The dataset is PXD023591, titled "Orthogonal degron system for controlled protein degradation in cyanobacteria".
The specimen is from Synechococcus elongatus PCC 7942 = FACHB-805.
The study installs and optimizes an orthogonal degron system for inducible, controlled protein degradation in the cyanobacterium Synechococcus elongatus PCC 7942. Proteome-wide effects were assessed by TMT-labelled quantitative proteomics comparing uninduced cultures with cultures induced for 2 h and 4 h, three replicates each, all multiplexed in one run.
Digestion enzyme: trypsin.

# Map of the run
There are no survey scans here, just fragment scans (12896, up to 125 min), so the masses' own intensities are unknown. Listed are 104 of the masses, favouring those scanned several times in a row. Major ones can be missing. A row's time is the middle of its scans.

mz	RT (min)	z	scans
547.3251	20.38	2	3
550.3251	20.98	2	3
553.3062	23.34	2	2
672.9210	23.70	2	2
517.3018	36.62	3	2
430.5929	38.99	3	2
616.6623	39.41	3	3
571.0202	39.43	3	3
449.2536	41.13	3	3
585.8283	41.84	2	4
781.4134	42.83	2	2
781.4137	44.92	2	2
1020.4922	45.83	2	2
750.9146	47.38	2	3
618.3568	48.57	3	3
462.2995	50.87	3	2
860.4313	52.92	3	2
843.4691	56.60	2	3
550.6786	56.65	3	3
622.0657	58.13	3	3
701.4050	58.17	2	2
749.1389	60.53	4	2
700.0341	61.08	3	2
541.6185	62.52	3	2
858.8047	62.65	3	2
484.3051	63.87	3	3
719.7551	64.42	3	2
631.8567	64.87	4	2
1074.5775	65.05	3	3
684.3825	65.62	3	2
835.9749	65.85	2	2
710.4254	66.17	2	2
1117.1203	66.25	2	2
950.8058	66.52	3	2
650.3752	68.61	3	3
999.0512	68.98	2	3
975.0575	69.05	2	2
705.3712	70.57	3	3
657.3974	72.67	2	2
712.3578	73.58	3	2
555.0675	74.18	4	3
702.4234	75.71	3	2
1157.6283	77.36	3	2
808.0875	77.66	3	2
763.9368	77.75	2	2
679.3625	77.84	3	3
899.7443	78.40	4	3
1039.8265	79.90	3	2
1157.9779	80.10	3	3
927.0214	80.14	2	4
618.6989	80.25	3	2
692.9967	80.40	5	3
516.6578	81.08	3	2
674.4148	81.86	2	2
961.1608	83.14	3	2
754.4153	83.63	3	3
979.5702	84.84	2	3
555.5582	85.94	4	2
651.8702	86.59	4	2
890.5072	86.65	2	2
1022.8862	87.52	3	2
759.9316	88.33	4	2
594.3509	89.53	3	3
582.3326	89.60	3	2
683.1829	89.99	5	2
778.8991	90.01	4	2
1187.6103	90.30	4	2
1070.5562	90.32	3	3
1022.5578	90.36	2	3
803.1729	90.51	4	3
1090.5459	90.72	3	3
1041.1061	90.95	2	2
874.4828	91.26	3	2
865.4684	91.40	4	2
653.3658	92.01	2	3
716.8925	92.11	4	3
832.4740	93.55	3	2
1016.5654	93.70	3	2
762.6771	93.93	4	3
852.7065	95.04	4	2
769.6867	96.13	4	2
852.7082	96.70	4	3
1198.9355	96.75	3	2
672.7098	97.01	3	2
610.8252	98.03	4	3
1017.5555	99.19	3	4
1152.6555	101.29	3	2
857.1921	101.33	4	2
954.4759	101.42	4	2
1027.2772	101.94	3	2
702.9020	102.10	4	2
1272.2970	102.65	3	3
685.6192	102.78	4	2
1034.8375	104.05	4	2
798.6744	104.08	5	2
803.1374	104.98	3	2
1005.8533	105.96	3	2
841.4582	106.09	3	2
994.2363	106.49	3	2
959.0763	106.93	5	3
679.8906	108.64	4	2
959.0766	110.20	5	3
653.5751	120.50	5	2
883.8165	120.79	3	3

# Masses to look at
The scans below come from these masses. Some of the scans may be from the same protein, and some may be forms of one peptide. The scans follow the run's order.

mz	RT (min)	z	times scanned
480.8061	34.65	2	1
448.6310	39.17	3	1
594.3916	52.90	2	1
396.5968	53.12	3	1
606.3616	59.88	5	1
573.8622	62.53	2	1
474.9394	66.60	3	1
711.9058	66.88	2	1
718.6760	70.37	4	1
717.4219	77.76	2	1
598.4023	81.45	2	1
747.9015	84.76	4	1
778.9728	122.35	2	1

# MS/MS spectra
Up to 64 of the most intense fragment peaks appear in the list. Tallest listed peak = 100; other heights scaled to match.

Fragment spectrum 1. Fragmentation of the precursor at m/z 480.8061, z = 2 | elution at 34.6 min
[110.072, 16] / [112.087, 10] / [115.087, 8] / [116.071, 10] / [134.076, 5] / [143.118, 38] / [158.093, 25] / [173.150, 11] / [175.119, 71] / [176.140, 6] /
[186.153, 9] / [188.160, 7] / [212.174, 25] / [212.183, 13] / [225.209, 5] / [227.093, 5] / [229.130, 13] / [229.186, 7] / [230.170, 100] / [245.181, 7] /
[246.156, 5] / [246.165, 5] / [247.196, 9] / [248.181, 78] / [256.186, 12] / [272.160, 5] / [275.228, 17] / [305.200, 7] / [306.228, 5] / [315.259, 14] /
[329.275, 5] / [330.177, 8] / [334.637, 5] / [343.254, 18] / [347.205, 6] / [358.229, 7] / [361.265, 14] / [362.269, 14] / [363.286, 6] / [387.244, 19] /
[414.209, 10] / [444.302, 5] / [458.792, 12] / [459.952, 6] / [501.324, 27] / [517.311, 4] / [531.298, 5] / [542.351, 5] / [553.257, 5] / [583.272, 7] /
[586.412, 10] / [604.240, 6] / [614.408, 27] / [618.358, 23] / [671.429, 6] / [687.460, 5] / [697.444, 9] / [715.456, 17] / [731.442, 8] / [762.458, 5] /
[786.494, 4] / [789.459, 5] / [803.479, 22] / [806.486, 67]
Candidates, best first:
1) [TMT6plex]-ITGLTAR	99%
Interpreted peaks: 112.087 = immonium R-NH3, 158.093 = y1-NH3, 175.119 = y1, 229.130 = y2-NH3, 230.170 = intact tag, 246.156 = y2, 272.160 = int TGL, 315.259 = a1, 330.177 = y3-NH3, 343.254 = b1, 347.205 = y3, 444.302 = b2, 501.324 = b3, 517.311 = y5, 586.412 = a4, 614.408 = b4, 618.358 = y6, 687.460 = a5, 697.444 = b5-H2O, 715.456 = b5, 786.494 = b6

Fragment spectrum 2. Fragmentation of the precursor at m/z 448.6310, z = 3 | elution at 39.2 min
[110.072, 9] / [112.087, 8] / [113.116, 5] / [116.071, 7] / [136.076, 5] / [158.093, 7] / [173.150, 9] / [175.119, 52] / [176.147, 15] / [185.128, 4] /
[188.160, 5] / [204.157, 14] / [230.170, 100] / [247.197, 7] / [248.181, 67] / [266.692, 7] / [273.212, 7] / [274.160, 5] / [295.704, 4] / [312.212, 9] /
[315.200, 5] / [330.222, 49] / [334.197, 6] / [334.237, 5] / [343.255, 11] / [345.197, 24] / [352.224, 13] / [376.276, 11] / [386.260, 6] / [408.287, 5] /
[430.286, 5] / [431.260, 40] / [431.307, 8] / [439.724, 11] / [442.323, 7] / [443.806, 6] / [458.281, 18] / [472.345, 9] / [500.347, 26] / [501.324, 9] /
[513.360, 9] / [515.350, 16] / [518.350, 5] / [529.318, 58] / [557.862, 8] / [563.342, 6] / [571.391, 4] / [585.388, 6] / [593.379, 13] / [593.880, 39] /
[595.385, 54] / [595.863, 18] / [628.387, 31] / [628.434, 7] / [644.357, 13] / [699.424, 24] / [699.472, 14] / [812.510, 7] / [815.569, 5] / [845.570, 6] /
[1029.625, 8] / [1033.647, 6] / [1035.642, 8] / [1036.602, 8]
Candidates, best first:
1) [TMT6plex]-DLAVAIK[TMT6plex]R	99%
Interpreted peaks: 112.087 = immonium R-NH3, 158.093 = y1-NH3, 175.119 = y1, 230.170 = intact tag, 266.692 = y2²⁺, 345.197 = b1, 408.287 = y5²⁺, 430.286 = a2, 443.806 = y6²⁺, 458.281 = b2, 500.347 = y7²⁺, 501.324 = a3, 515.350 = y2-NH3, 529.318 = b3, 585.388 = b7²⁺, 628.387 = b4, 628.434 = y3-NH3, 699.424 = b5, 699.472 = y4-NH3, 812.510 = b6, 815.569 = y5

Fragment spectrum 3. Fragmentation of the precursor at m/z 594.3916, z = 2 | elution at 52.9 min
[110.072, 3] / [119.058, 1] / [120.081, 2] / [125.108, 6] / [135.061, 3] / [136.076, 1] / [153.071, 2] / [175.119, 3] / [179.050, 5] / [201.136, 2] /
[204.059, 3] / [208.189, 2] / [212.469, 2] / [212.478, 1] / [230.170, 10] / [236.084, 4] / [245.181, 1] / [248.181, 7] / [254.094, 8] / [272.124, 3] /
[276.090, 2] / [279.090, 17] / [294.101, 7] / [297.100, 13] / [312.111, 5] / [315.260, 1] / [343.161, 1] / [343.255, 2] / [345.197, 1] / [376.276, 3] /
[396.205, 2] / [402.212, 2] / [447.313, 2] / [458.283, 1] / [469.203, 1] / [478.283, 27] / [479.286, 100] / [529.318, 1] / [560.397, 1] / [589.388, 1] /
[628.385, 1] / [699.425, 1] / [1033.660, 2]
Against scan 2, the neutral mass is about 156.10 Da lighter. The peaks in common include scan 2's b1, b2, b3, b4 and b5.
Candidates, best first:
1) [TMT6plex]-DLAVAIK[TMT6plex]	80%
2) [TMT6plex]-LDVAALK[TMT6plex]	10%
More than one sequence is compatible with the scan.
Interpreted peaks, taking the likeliest candidate: 230.170 = intact tag, 345.197 = b1, 376.276 = y1, 458.283 = b2, 529.318 = b3, 560.397 = y3, 628.385 = b4, 699.425 = b5

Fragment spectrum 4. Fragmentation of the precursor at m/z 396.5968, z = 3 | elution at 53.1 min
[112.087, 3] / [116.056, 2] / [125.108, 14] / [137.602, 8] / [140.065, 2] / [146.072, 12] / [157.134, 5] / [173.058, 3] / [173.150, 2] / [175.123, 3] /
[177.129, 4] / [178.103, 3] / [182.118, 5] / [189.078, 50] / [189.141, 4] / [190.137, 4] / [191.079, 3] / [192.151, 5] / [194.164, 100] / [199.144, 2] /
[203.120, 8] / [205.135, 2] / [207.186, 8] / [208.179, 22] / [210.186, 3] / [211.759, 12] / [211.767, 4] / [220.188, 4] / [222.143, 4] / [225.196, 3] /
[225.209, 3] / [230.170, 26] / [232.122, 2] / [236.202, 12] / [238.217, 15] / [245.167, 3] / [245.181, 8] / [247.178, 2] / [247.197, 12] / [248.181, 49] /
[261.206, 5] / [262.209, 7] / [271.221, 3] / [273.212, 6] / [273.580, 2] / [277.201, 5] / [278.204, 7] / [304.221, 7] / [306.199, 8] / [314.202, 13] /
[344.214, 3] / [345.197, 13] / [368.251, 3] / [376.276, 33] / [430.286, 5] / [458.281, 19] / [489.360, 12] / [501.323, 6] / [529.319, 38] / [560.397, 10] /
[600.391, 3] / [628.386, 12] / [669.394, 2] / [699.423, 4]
Against scan 2, the neutral mass is about 156.10 Da lighter. Recurring here: that scan's b1, b2, b3, b4 and b5.
Candidates, best first:
1) [TMT6plex]-DLAVAIK[TMT6plex]	99%
Interpreted peaks: 230.170 = intact tag, 245.181 = y2²⁺, 345.197 = b1, 376.276 = y1, 430.286 = a2, 458.281 = b2, 489.360 = y2, 501.323 = a3, 529.319 = b3, 560.397 = y3, 600.391 = a4, 628.386 = b4, 699.423 = b5

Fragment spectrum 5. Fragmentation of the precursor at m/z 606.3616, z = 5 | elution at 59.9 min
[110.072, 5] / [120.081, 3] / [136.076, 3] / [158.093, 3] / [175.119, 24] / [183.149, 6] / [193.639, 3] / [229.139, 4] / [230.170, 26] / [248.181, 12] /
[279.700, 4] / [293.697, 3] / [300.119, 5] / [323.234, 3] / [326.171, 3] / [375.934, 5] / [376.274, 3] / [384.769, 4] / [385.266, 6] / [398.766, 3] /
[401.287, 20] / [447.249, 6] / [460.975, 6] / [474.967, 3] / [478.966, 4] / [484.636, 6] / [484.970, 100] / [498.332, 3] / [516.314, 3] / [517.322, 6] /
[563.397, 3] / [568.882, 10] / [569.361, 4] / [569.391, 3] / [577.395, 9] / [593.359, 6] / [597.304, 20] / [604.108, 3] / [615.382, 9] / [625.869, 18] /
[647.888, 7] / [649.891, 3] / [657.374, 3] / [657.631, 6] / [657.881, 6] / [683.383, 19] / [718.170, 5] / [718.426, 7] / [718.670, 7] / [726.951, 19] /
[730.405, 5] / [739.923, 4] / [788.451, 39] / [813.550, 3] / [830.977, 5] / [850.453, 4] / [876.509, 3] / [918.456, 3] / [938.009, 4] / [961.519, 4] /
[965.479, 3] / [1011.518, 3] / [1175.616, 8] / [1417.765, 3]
Candidates, best first:
1) [TMT6plex]-RLSPIK[TMT6plex]PSDPIDYK[TMT6plex]DVDLLR	99%
Interpreted peaks: 136.076 = immonium Y, 158.093 = y1-NH3, 175.119 = y1, 193.639 = b1²⁺, 230.170 = intact tag, 293.697 = b3²⁺, 300.119 = int PSD, 326.171 = int DPI, 385.266 = b6³⁺, 398.766 = b5²⁺, 401.287 = y3, 484.970 = b9³⁺, 516.314 = y4, 517.322 = b10³⁺, 568.882 = b6-NH3²⁺, 569.361 = b3-NH3, 577.395 = b6²⁺, 593.359 = b12³⁺, 615.382 = y5, 625.869 = y8²⁺, 657.374 = int K[TMT6plex]PSD, 683.383 = y9²⁺, 726.951 = b9²⁺, 730.405 = y6, 739.923 = y10²⁺, 788.451 = y11²⁺, 876.509 = b17³⁺, 938.009 = y14²⁺, 961.519 = int PIDYK[TMT6plex]D

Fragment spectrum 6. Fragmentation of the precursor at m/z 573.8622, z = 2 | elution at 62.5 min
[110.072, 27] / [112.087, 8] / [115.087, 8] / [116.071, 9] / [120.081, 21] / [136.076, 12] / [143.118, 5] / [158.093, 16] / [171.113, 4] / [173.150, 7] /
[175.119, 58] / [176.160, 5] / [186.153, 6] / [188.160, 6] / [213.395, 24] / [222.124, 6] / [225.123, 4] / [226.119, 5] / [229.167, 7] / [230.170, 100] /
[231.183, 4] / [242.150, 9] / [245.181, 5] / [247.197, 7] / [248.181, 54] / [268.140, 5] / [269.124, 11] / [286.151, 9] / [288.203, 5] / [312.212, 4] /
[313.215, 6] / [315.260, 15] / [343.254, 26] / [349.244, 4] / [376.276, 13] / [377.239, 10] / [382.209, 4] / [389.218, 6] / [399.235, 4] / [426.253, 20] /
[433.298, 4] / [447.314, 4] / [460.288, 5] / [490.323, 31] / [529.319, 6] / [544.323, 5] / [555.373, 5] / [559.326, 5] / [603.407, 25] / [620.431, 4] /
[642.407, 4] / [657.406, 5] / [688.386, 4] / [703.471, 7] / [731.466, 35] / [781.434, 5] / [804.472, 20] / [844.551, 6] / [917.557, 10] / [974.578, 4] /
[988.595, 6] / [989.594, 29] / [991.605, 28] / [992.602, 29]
Candidates, best first:
1) [TMT6plex]-LFIQLQR	99%
Interpreted peaks: 112.087 = immonium R-NH3, 120.081 = immonium F, 158.093 = y1-NH3, 175.119 = y1, 230.170 = intact tag, 286.151 = y2-NH3, 315.260 = a1, 343.254 = b1, 389.218 = int FIQ, 399.235 = y3-NH3, 490.323 = b2, 544.323 = y4, 603.407 = b3, 657.406 = y5, 703.471 = a4, 731.466 = b4, 804.472 = y6, 844.551 = b5

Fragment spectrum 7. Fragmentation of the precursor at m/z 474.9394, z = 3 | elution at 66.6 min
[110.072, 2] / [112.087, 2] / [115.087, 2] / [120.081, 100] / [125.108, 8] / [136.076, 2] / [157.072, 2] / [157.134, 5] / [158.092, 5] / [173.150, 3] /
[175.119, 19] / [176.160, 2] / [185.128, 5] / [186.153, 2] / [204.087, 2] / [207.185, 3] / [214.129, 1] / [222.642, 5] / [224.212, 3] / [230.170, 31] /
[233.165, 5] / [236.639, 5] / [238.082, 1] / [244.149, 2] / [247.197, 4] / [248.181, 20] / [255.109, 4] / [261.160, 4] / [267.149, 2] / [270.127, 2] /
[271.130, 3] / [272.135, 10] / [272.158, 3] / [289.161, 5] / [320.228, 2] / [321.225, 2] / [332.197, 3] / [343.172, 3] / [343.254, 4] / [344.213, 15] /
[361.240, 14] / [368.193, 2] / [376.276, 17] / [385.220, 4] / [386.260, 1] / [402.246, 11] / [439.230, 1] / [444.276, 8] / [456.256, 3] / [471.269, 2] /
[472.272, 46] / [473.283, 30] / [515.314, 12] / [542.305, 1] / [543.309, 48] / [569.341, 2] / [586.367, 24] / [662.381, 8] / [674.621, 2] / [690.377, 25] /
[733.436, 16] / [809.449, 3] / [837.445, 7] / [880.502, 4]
Candidates, best first:
1) [TMT6plex]-NQAFFLALNR	99%
Interpreted peaks: 112.087 = immonium R-NH3, 120.081 = immonium F, 157.134 = int LA-CO, 158.092 = y1-NH3, 175.119 = y1, 185.128 = int LA, 230.170 = intact tag, 233.165 = int FL-CO, 261.160 = int FL, 272.135 = y2-NH3, 289.161 = y2, 332.197 = int FLA, 344.213 = b1, 385.220 = y3-NH3, 402.246 = y3, 444.276 = a2, 456.256 = y4-NH3, 472.272 = b2, 473.283 = y4, 515.314 = a3, 543.309 = b3, 569.341 = y5-NH3, 586.367 = y5, 662.381 = a4, 690.377 = b4, 733.436 = y6, 809.449 = a5, 837.445 = b5, 880.502 = y7

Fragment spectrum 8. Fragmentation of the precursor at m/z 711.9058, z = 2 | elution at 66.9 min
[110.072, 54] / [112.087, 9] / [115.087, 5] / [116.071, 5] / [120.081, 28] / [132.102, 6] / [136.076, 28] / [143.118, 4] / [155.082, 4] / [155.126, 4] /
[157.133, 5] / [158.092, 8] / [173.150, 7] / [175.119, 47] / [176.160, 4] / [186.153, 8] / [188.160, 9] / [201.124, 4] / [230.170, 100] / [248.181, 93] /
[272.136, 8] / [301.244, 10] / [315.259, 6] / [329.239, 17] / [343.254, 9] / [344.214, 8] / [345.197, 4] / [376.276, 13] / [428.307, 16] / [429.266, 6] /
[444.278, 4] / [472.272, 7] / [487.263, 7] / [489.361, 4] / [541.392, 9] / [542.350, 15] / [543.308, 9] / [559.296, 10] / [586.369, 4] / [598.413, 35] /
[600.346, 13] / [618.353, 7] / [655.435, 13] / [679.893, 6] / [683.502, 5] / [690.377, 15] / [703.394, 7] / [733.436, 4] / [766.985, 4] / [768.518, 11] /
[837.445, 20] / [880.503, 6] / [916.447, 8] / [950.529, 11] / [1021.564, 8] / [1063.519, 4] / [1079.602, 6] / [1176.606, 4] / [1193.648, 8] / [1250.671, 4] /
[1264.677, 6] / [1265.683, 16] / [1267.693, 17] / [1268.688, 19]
The same neutral mass as scan 7, in a different charge state and at about the same time. The peaks in common include that scan's b2, b3, b4, b5, y1, y5, y6 and y7.
Candidates, best first:
1) [TMT6plex]-NQAFFLALNR	99%
Interpreted peaks: 112.087 = immonium R-NH3, 120.081 = immonium F, 158.092 = y1-NH3, 175.119 = y1, 230.170 = intact tag, 272.136 = y2-NH3, 344.214 = b1, 444.278 = a2, 472.272 = b2, 543.308 = b3, 586.369 = y5, 690.377 = b4, 703.394 = precursor-NH3²⁺, 733.436 = y6, 837.445 = b5, 880.503 = y7, 950.529 = b6, 1021.564 = b7, 1079.602 = y9

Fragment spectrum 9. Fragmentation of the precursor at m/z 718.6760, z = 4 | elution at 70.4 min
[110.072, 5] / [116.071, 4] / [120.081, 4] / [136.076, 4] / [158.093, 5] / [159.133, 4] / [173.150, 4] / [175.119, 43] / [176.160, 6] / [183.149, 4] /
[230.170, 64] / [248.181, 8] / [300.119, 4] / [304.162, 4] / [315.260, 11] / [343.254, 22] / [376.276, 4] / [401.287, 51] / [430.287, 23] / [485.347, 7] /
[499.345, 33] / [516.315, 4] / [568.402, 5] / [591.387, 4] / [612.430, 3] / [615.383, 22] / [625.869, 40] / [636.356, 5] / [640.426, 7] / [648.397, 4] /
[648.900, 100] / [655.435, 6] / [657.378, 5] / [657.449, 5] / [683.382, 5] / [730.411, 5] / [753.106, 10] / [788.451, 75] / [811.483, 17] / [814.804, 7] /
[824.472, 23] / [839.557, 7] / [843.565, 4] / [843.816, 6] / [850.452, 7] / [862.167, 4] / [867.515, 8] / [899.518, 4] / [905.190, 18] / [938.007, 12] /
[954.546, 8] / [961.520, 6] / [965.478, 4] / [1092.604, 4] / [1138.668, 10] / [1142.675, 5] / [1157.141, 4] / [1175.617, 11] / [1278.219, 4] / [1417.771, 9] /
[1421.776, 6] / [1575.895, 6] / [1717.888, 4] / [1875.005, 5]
Against scan 5, this peptide measures about 156.10 Da lighter. The peaks in common include that scan's y3, y4, y5, y6, y8²⁺, y9²⁺, y11²⁺ and y14²⁺. Shifted by that mass, divided by the ion's charge: that scan's b6²⁺ to 499.345 (b5²⁺ here), b9²⁺ to 648.900 (b8²⁺ here), b17³⁺ to 824.472 (b16³⁺ here).
Candidates, best first:
1) [TMT6plex]-LSPIK[TMT6plex]PSDPIDYK[TMT6plex]DVDLLR	99%
Interpreted peaks: 136.076 = immonium Y, 158.093 = y1-NH3, 175.119 = y1, 230.170 = intact tag, 300.119 = int PSD, 315.260 = a1, 343.254 = b1, 401.287 = y3, 430.287 = b2, 499.345 = b5²⁺, 516.315 = y4, 568.402 = int PIK[TMT6plex], 591.387 = b7²⁺, 612.430 = a4, 615.383 = y5, 625.869 = y8²⁺, 636.356 = int DYK[TMT6plex], 640.426 = b4, 648.900 = b8²⁺, 655.435 = int SPIK[TMT6plex], 657.378 = int K[TMT6plex]PSD, 683.382 = y9²⁺, 730.411 = y6, 753.106 = b14³⁺, 788.451 = y11²⁺, 811.483 = b11²⁺, 814.804 = y17³⁺, 824.472 = b16³⁺, 843.816 = y18³⁺, 862.167 = b17³⁺, 867.515 = int PIK[TMT6plex]PSD, 938.007 = y14²⁺, 961.520 = int PIDYK[TMT6plex]D, 1575.895 = y11, 1875.005 = y14

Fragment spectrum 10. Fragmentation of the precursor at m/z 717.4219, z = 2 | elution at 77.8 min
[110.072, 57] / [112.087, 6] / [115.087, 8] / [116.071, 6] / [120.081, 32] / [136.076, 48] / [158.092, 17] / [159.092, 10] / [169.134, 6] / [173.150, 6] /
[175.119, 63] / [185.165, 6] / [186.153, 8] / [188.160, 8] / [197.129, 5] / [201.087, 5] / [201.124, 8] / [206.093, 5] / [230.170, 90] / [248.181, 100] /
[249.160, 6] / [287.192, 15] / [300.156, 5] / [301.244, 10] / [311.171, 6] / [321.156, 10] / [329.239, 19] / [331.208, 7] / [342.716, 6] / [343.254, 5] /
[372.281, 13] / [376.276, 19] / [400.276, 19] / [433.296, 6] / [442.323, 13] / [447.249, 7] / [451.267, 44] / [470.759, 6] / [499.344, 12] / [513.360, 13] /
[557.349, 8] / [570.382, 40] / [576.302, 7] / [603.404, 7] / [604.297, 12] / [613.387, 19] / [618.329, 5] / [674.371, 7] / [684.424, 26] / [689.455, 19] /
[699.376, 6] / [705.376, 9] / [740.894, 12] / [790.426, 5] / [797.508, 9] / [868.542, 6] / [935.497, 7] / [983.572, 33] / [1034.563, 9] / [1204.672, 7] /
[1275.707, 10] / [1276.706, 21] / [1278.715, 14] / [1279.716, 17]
Candidates, best first:
1) [TMT6plex]-GLVNAIADLYR	99%
Interpreted peaks: 112.087 = immonium R-NH3, 136.076 = immonium Y, 158.092 = y1-NH3, 175.119 = y1, 230.170 = intact tag, 287.192 = b1, 300.156 = int IAD, 321.156 = y2-NH3, 372.281 = a2, 400.276 = b2, 451.267 = y3, 499.344 = b3, 613.387 = b4, 684.424 = b5, 797.508 = b6, 868.542 = b7, 935.497 = y8, 983.572 = b8, 1034.563 = y9

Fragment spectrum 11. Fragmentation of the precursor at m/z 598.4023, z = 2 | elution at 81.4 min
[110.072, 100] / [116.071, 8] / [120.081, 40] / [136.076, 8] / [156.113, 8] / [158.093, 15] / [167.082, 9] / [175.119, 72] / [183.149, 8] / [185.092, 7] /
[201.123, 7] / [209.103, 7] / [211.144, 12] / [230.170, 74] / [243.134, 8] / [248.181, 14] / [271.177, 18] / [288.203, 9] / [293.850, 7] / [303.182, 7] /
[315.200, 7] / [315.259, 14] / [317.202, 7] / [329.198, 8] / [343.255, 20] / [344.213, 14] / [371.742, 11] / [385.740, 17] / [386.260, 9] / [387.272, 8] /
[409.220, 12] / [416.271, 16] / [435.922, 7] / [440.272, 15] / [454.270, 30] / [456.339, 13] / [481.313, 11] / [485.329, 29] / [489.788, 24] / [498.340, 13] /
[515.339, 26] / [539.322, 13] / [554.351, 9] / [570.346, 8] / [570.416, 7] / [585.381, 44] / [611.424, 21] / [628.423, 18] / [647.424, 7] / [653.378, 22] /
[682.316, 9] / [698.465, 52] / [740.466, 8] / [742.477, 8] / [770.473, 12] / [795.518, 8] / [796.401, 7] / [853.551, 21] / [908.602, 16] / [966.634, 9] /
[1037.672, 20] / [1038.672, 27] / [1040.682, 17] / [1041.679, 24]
Candidates, best first:
1) [TMT6plex]-LLELPIIR	99%
Interpreted peaks: 158.093 = y1-NH3, 175.119 = y1, 230.170 = intact tag, 271.177 = y2-NH3, 288.203 = y2, 315.259 = a1, 343.255 = b1, 456.339 = b2, 481.313 = y4-NH3, 498.340 = y4, 585.381 = b3, 611.424 = y5, 698.465 = b4, 740.466 = y6, 795.518 = b5, 853.551 = y7, 908.602 = b6
Another precursor seems to contribute: [TMT6plex]-SVVIAPSILSADFSR, charge 3, m/z 597.68; its peaks: 409.220 = y3, 416.271 = b2, 515.339 = b3, 628.423 = b4, 682.316 = y6

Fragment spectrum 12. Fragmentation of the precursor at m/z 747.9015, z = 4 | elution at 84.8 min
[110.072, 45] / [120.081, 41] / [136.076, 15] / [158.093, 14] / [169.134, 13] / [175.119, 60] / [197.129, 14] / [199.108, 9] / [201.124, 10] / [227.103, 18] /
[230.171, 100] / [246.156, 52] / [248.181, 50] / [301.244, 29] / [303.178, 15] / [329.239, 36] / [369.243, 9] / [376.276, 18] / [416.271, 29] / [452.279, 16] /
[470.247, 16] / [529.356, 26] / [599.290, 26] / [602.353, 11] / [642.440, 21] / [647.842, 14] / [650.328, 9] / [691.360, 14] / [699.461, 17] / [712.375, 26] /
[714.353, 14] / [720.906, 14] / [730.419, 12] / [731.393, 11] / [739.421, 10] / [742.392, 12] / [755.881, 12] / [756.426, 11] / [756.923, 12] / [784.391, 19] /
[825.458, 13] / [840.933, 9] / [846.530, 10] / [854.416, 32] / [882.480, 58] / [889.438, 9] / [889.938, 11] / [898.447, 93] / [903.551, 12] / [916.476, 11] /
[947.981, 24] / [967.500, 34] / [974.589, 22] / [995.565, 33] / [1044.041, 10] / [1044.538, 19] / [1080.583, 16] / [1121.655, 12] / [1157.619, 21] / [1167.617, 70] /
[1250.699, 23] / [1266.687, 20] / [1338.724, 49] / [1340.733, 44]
Candidates, best first:
1) [TMT6plex]-MLQEGQQLHSEGLDVVIGLLETHGR	99%
Interpreted peaks: 110.072 = immonium H, 158.093 = y1-NH3, 175.119 = y1, 230.171 = intact tag, 470.247 = y4, 599.290 = y5, 602.353 = b3, 647.842 = b9²⁺, 691.360 = b10²⁺, 712.375 = y6, 731.393 = b4, 755.881 = b11²⁺, 784.391 = b12²⁺, 825.458 = y7, 840.933 = b13²⁺, 882.480 = y8, 889.438 = b14-H2O²⁺, 889.938 = b14-NH3²⁺, 898.447 = b14²⁺, 916.476 = b6, 947.981 = b15²⁺, 995.565 = y9, 1044.538 = b7, 1157.619 = b8
Another precursor seems to contribute: [TMT6plex]-VSILGFGAFEAR, charge 2, m/z 748.43; its peaks: 246.156 = y2, 416.271 = b2, 529.356 = b3, 642.440 = b4, 650.328 = y6, 699.461 = b5, 846.530 = b6, 854.416 = y8, 903.551 = b7, 967.500 = y9, 974.589 = b8, 1080.583 = y10, 1121.655 = b9, 1167.617 = y11, 1250.699 = b10

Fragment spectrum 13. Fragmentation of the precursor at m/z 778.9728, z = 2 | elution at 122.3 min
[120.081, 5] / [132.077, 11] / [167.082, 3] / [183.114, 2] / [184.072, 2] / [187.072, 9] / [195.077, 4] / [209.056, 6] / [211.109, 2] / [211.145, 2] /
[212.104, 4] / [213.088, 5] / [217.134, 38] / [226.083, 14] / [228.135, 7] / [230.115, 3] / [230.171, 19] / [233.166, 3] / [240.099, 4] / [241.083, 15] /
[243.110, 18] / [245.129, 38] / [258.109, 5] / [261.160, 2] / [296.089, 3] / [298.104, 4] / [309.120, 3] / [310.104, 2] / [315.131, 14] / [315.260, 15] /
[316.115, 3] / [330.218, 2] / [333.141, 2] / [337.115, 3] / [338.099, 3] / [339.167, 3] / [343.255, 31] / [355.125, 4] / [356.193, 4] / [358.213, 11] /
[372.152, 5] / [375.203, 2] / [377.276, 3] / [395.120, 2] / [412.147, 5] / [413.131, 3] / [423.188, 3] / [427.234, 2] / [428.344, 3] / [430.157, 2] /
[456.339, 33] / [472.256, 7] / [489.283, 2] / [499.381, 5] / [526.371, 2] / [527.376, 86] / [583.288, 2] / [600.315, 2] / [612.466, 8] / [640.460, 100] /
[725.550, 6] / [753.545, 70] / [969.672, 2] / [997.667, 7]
Candidates, best first:
1) [TMT6plex]-ILALLPFLNQEG	90%
Interpreted peaks: 120.081 = immonium F, 187.072 = y2-H2O, 211.145 = int LP, 217.134 = int PF-CO, 228.135 = int LN, 230.115 = int QE-CO, 230.171 = intact tag, 233.166 = int FL-CO, 240.099 = int QE-H2O, 243.110 = int NQ, 245.129 = int PF, 258.109 = int QE, 261.160 = int FL, 315.131 = y3-H2O, 315.260 = a1, 316.115 = y3-NH3, 333.141 = y3, 343.255 = b1, 356.193 = int LNQ, 358.213 = int LPF, 372.152 = int NQE, 375.203 = int FLN, 428.344 = a2, 430.157 = y4-NH3, 456.339 = b2, 472.256 = int PFLN, 499.381 = a3, 527.376 = b3, 600.315 = int PFLNQ, 612.466 = a4, 640.460 = b4, 725.550 = a5, 753.545 = b5, 969.672 = a7, 997.667 = b7

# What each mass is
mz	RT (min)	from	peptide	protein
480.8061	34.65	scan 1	[TMT6plex]-ITGLTAR	rpsR
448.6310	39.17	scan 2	[TMT6plex]-DLAVAIK[TMT6plex]R	rpsR
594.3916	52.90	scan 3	[TMT6plex]-DLAVAIK[TMT6plex] (uncertain)	rpsR, if the peptide is right
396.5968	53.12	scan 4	[TMT6plex]-DLAVAIK[TMT6plex]	rpsR
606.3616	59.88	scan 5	[TMT6plex]-RLSPIK[TMT6plex]PSDPIDYK[TMT6plex]DVDLLR	rpsR
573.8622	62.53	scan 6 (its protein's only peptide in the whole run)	[TMT6plex]-LFIQLQR	Transport permease protein (Q31L90) (rests on one peptide)
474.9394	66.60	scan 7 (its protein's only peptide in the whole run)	[TMT6plex]-NQAFFLALNR	Uncharacterized protein (Q31MR3) (rests on one peptide)
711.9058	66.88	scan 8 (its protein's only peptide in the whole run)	[TMT6plex]-NQAFFLALNR	Uncharacterized protein (Q31MR3) (rests on one peptide)
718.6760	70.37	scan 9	[TMT6plex]-LSPIK[TMT6plex]PSDPIDYK[TMT6plex]DVDLLR	rpsR
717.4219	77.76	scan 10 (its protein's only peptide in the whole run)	[TMT6plex]-GLVNAIADLYR	ligA (rests on one peptide)
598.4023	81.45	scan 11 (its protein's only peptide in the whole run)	[TMT6plex]-LLELPIIR	EcsC family protein (Q31P72) (rests on one peptide)
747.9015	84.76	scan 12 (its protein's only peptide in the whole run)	[TMT6plex]-MLQEGQQLHSEGLDVVIGLLETHGR	Potassium-transporting ATPase D chain (Q31MG0) (rests on one peptide)
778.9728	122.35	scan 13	[TMT6plex]-ILALLPFLNQEG	rpsR

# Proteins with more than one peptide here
- Scans 1, 2, 4, 5, 9 and 13: 6 peptides of Small ribosomal subunit protein bS18 (rpsR, Q31P66). These scans cover residues 7-26, 40-46, 50-57 and 60-71 of its 71 residues. Scan 3 may belong here too.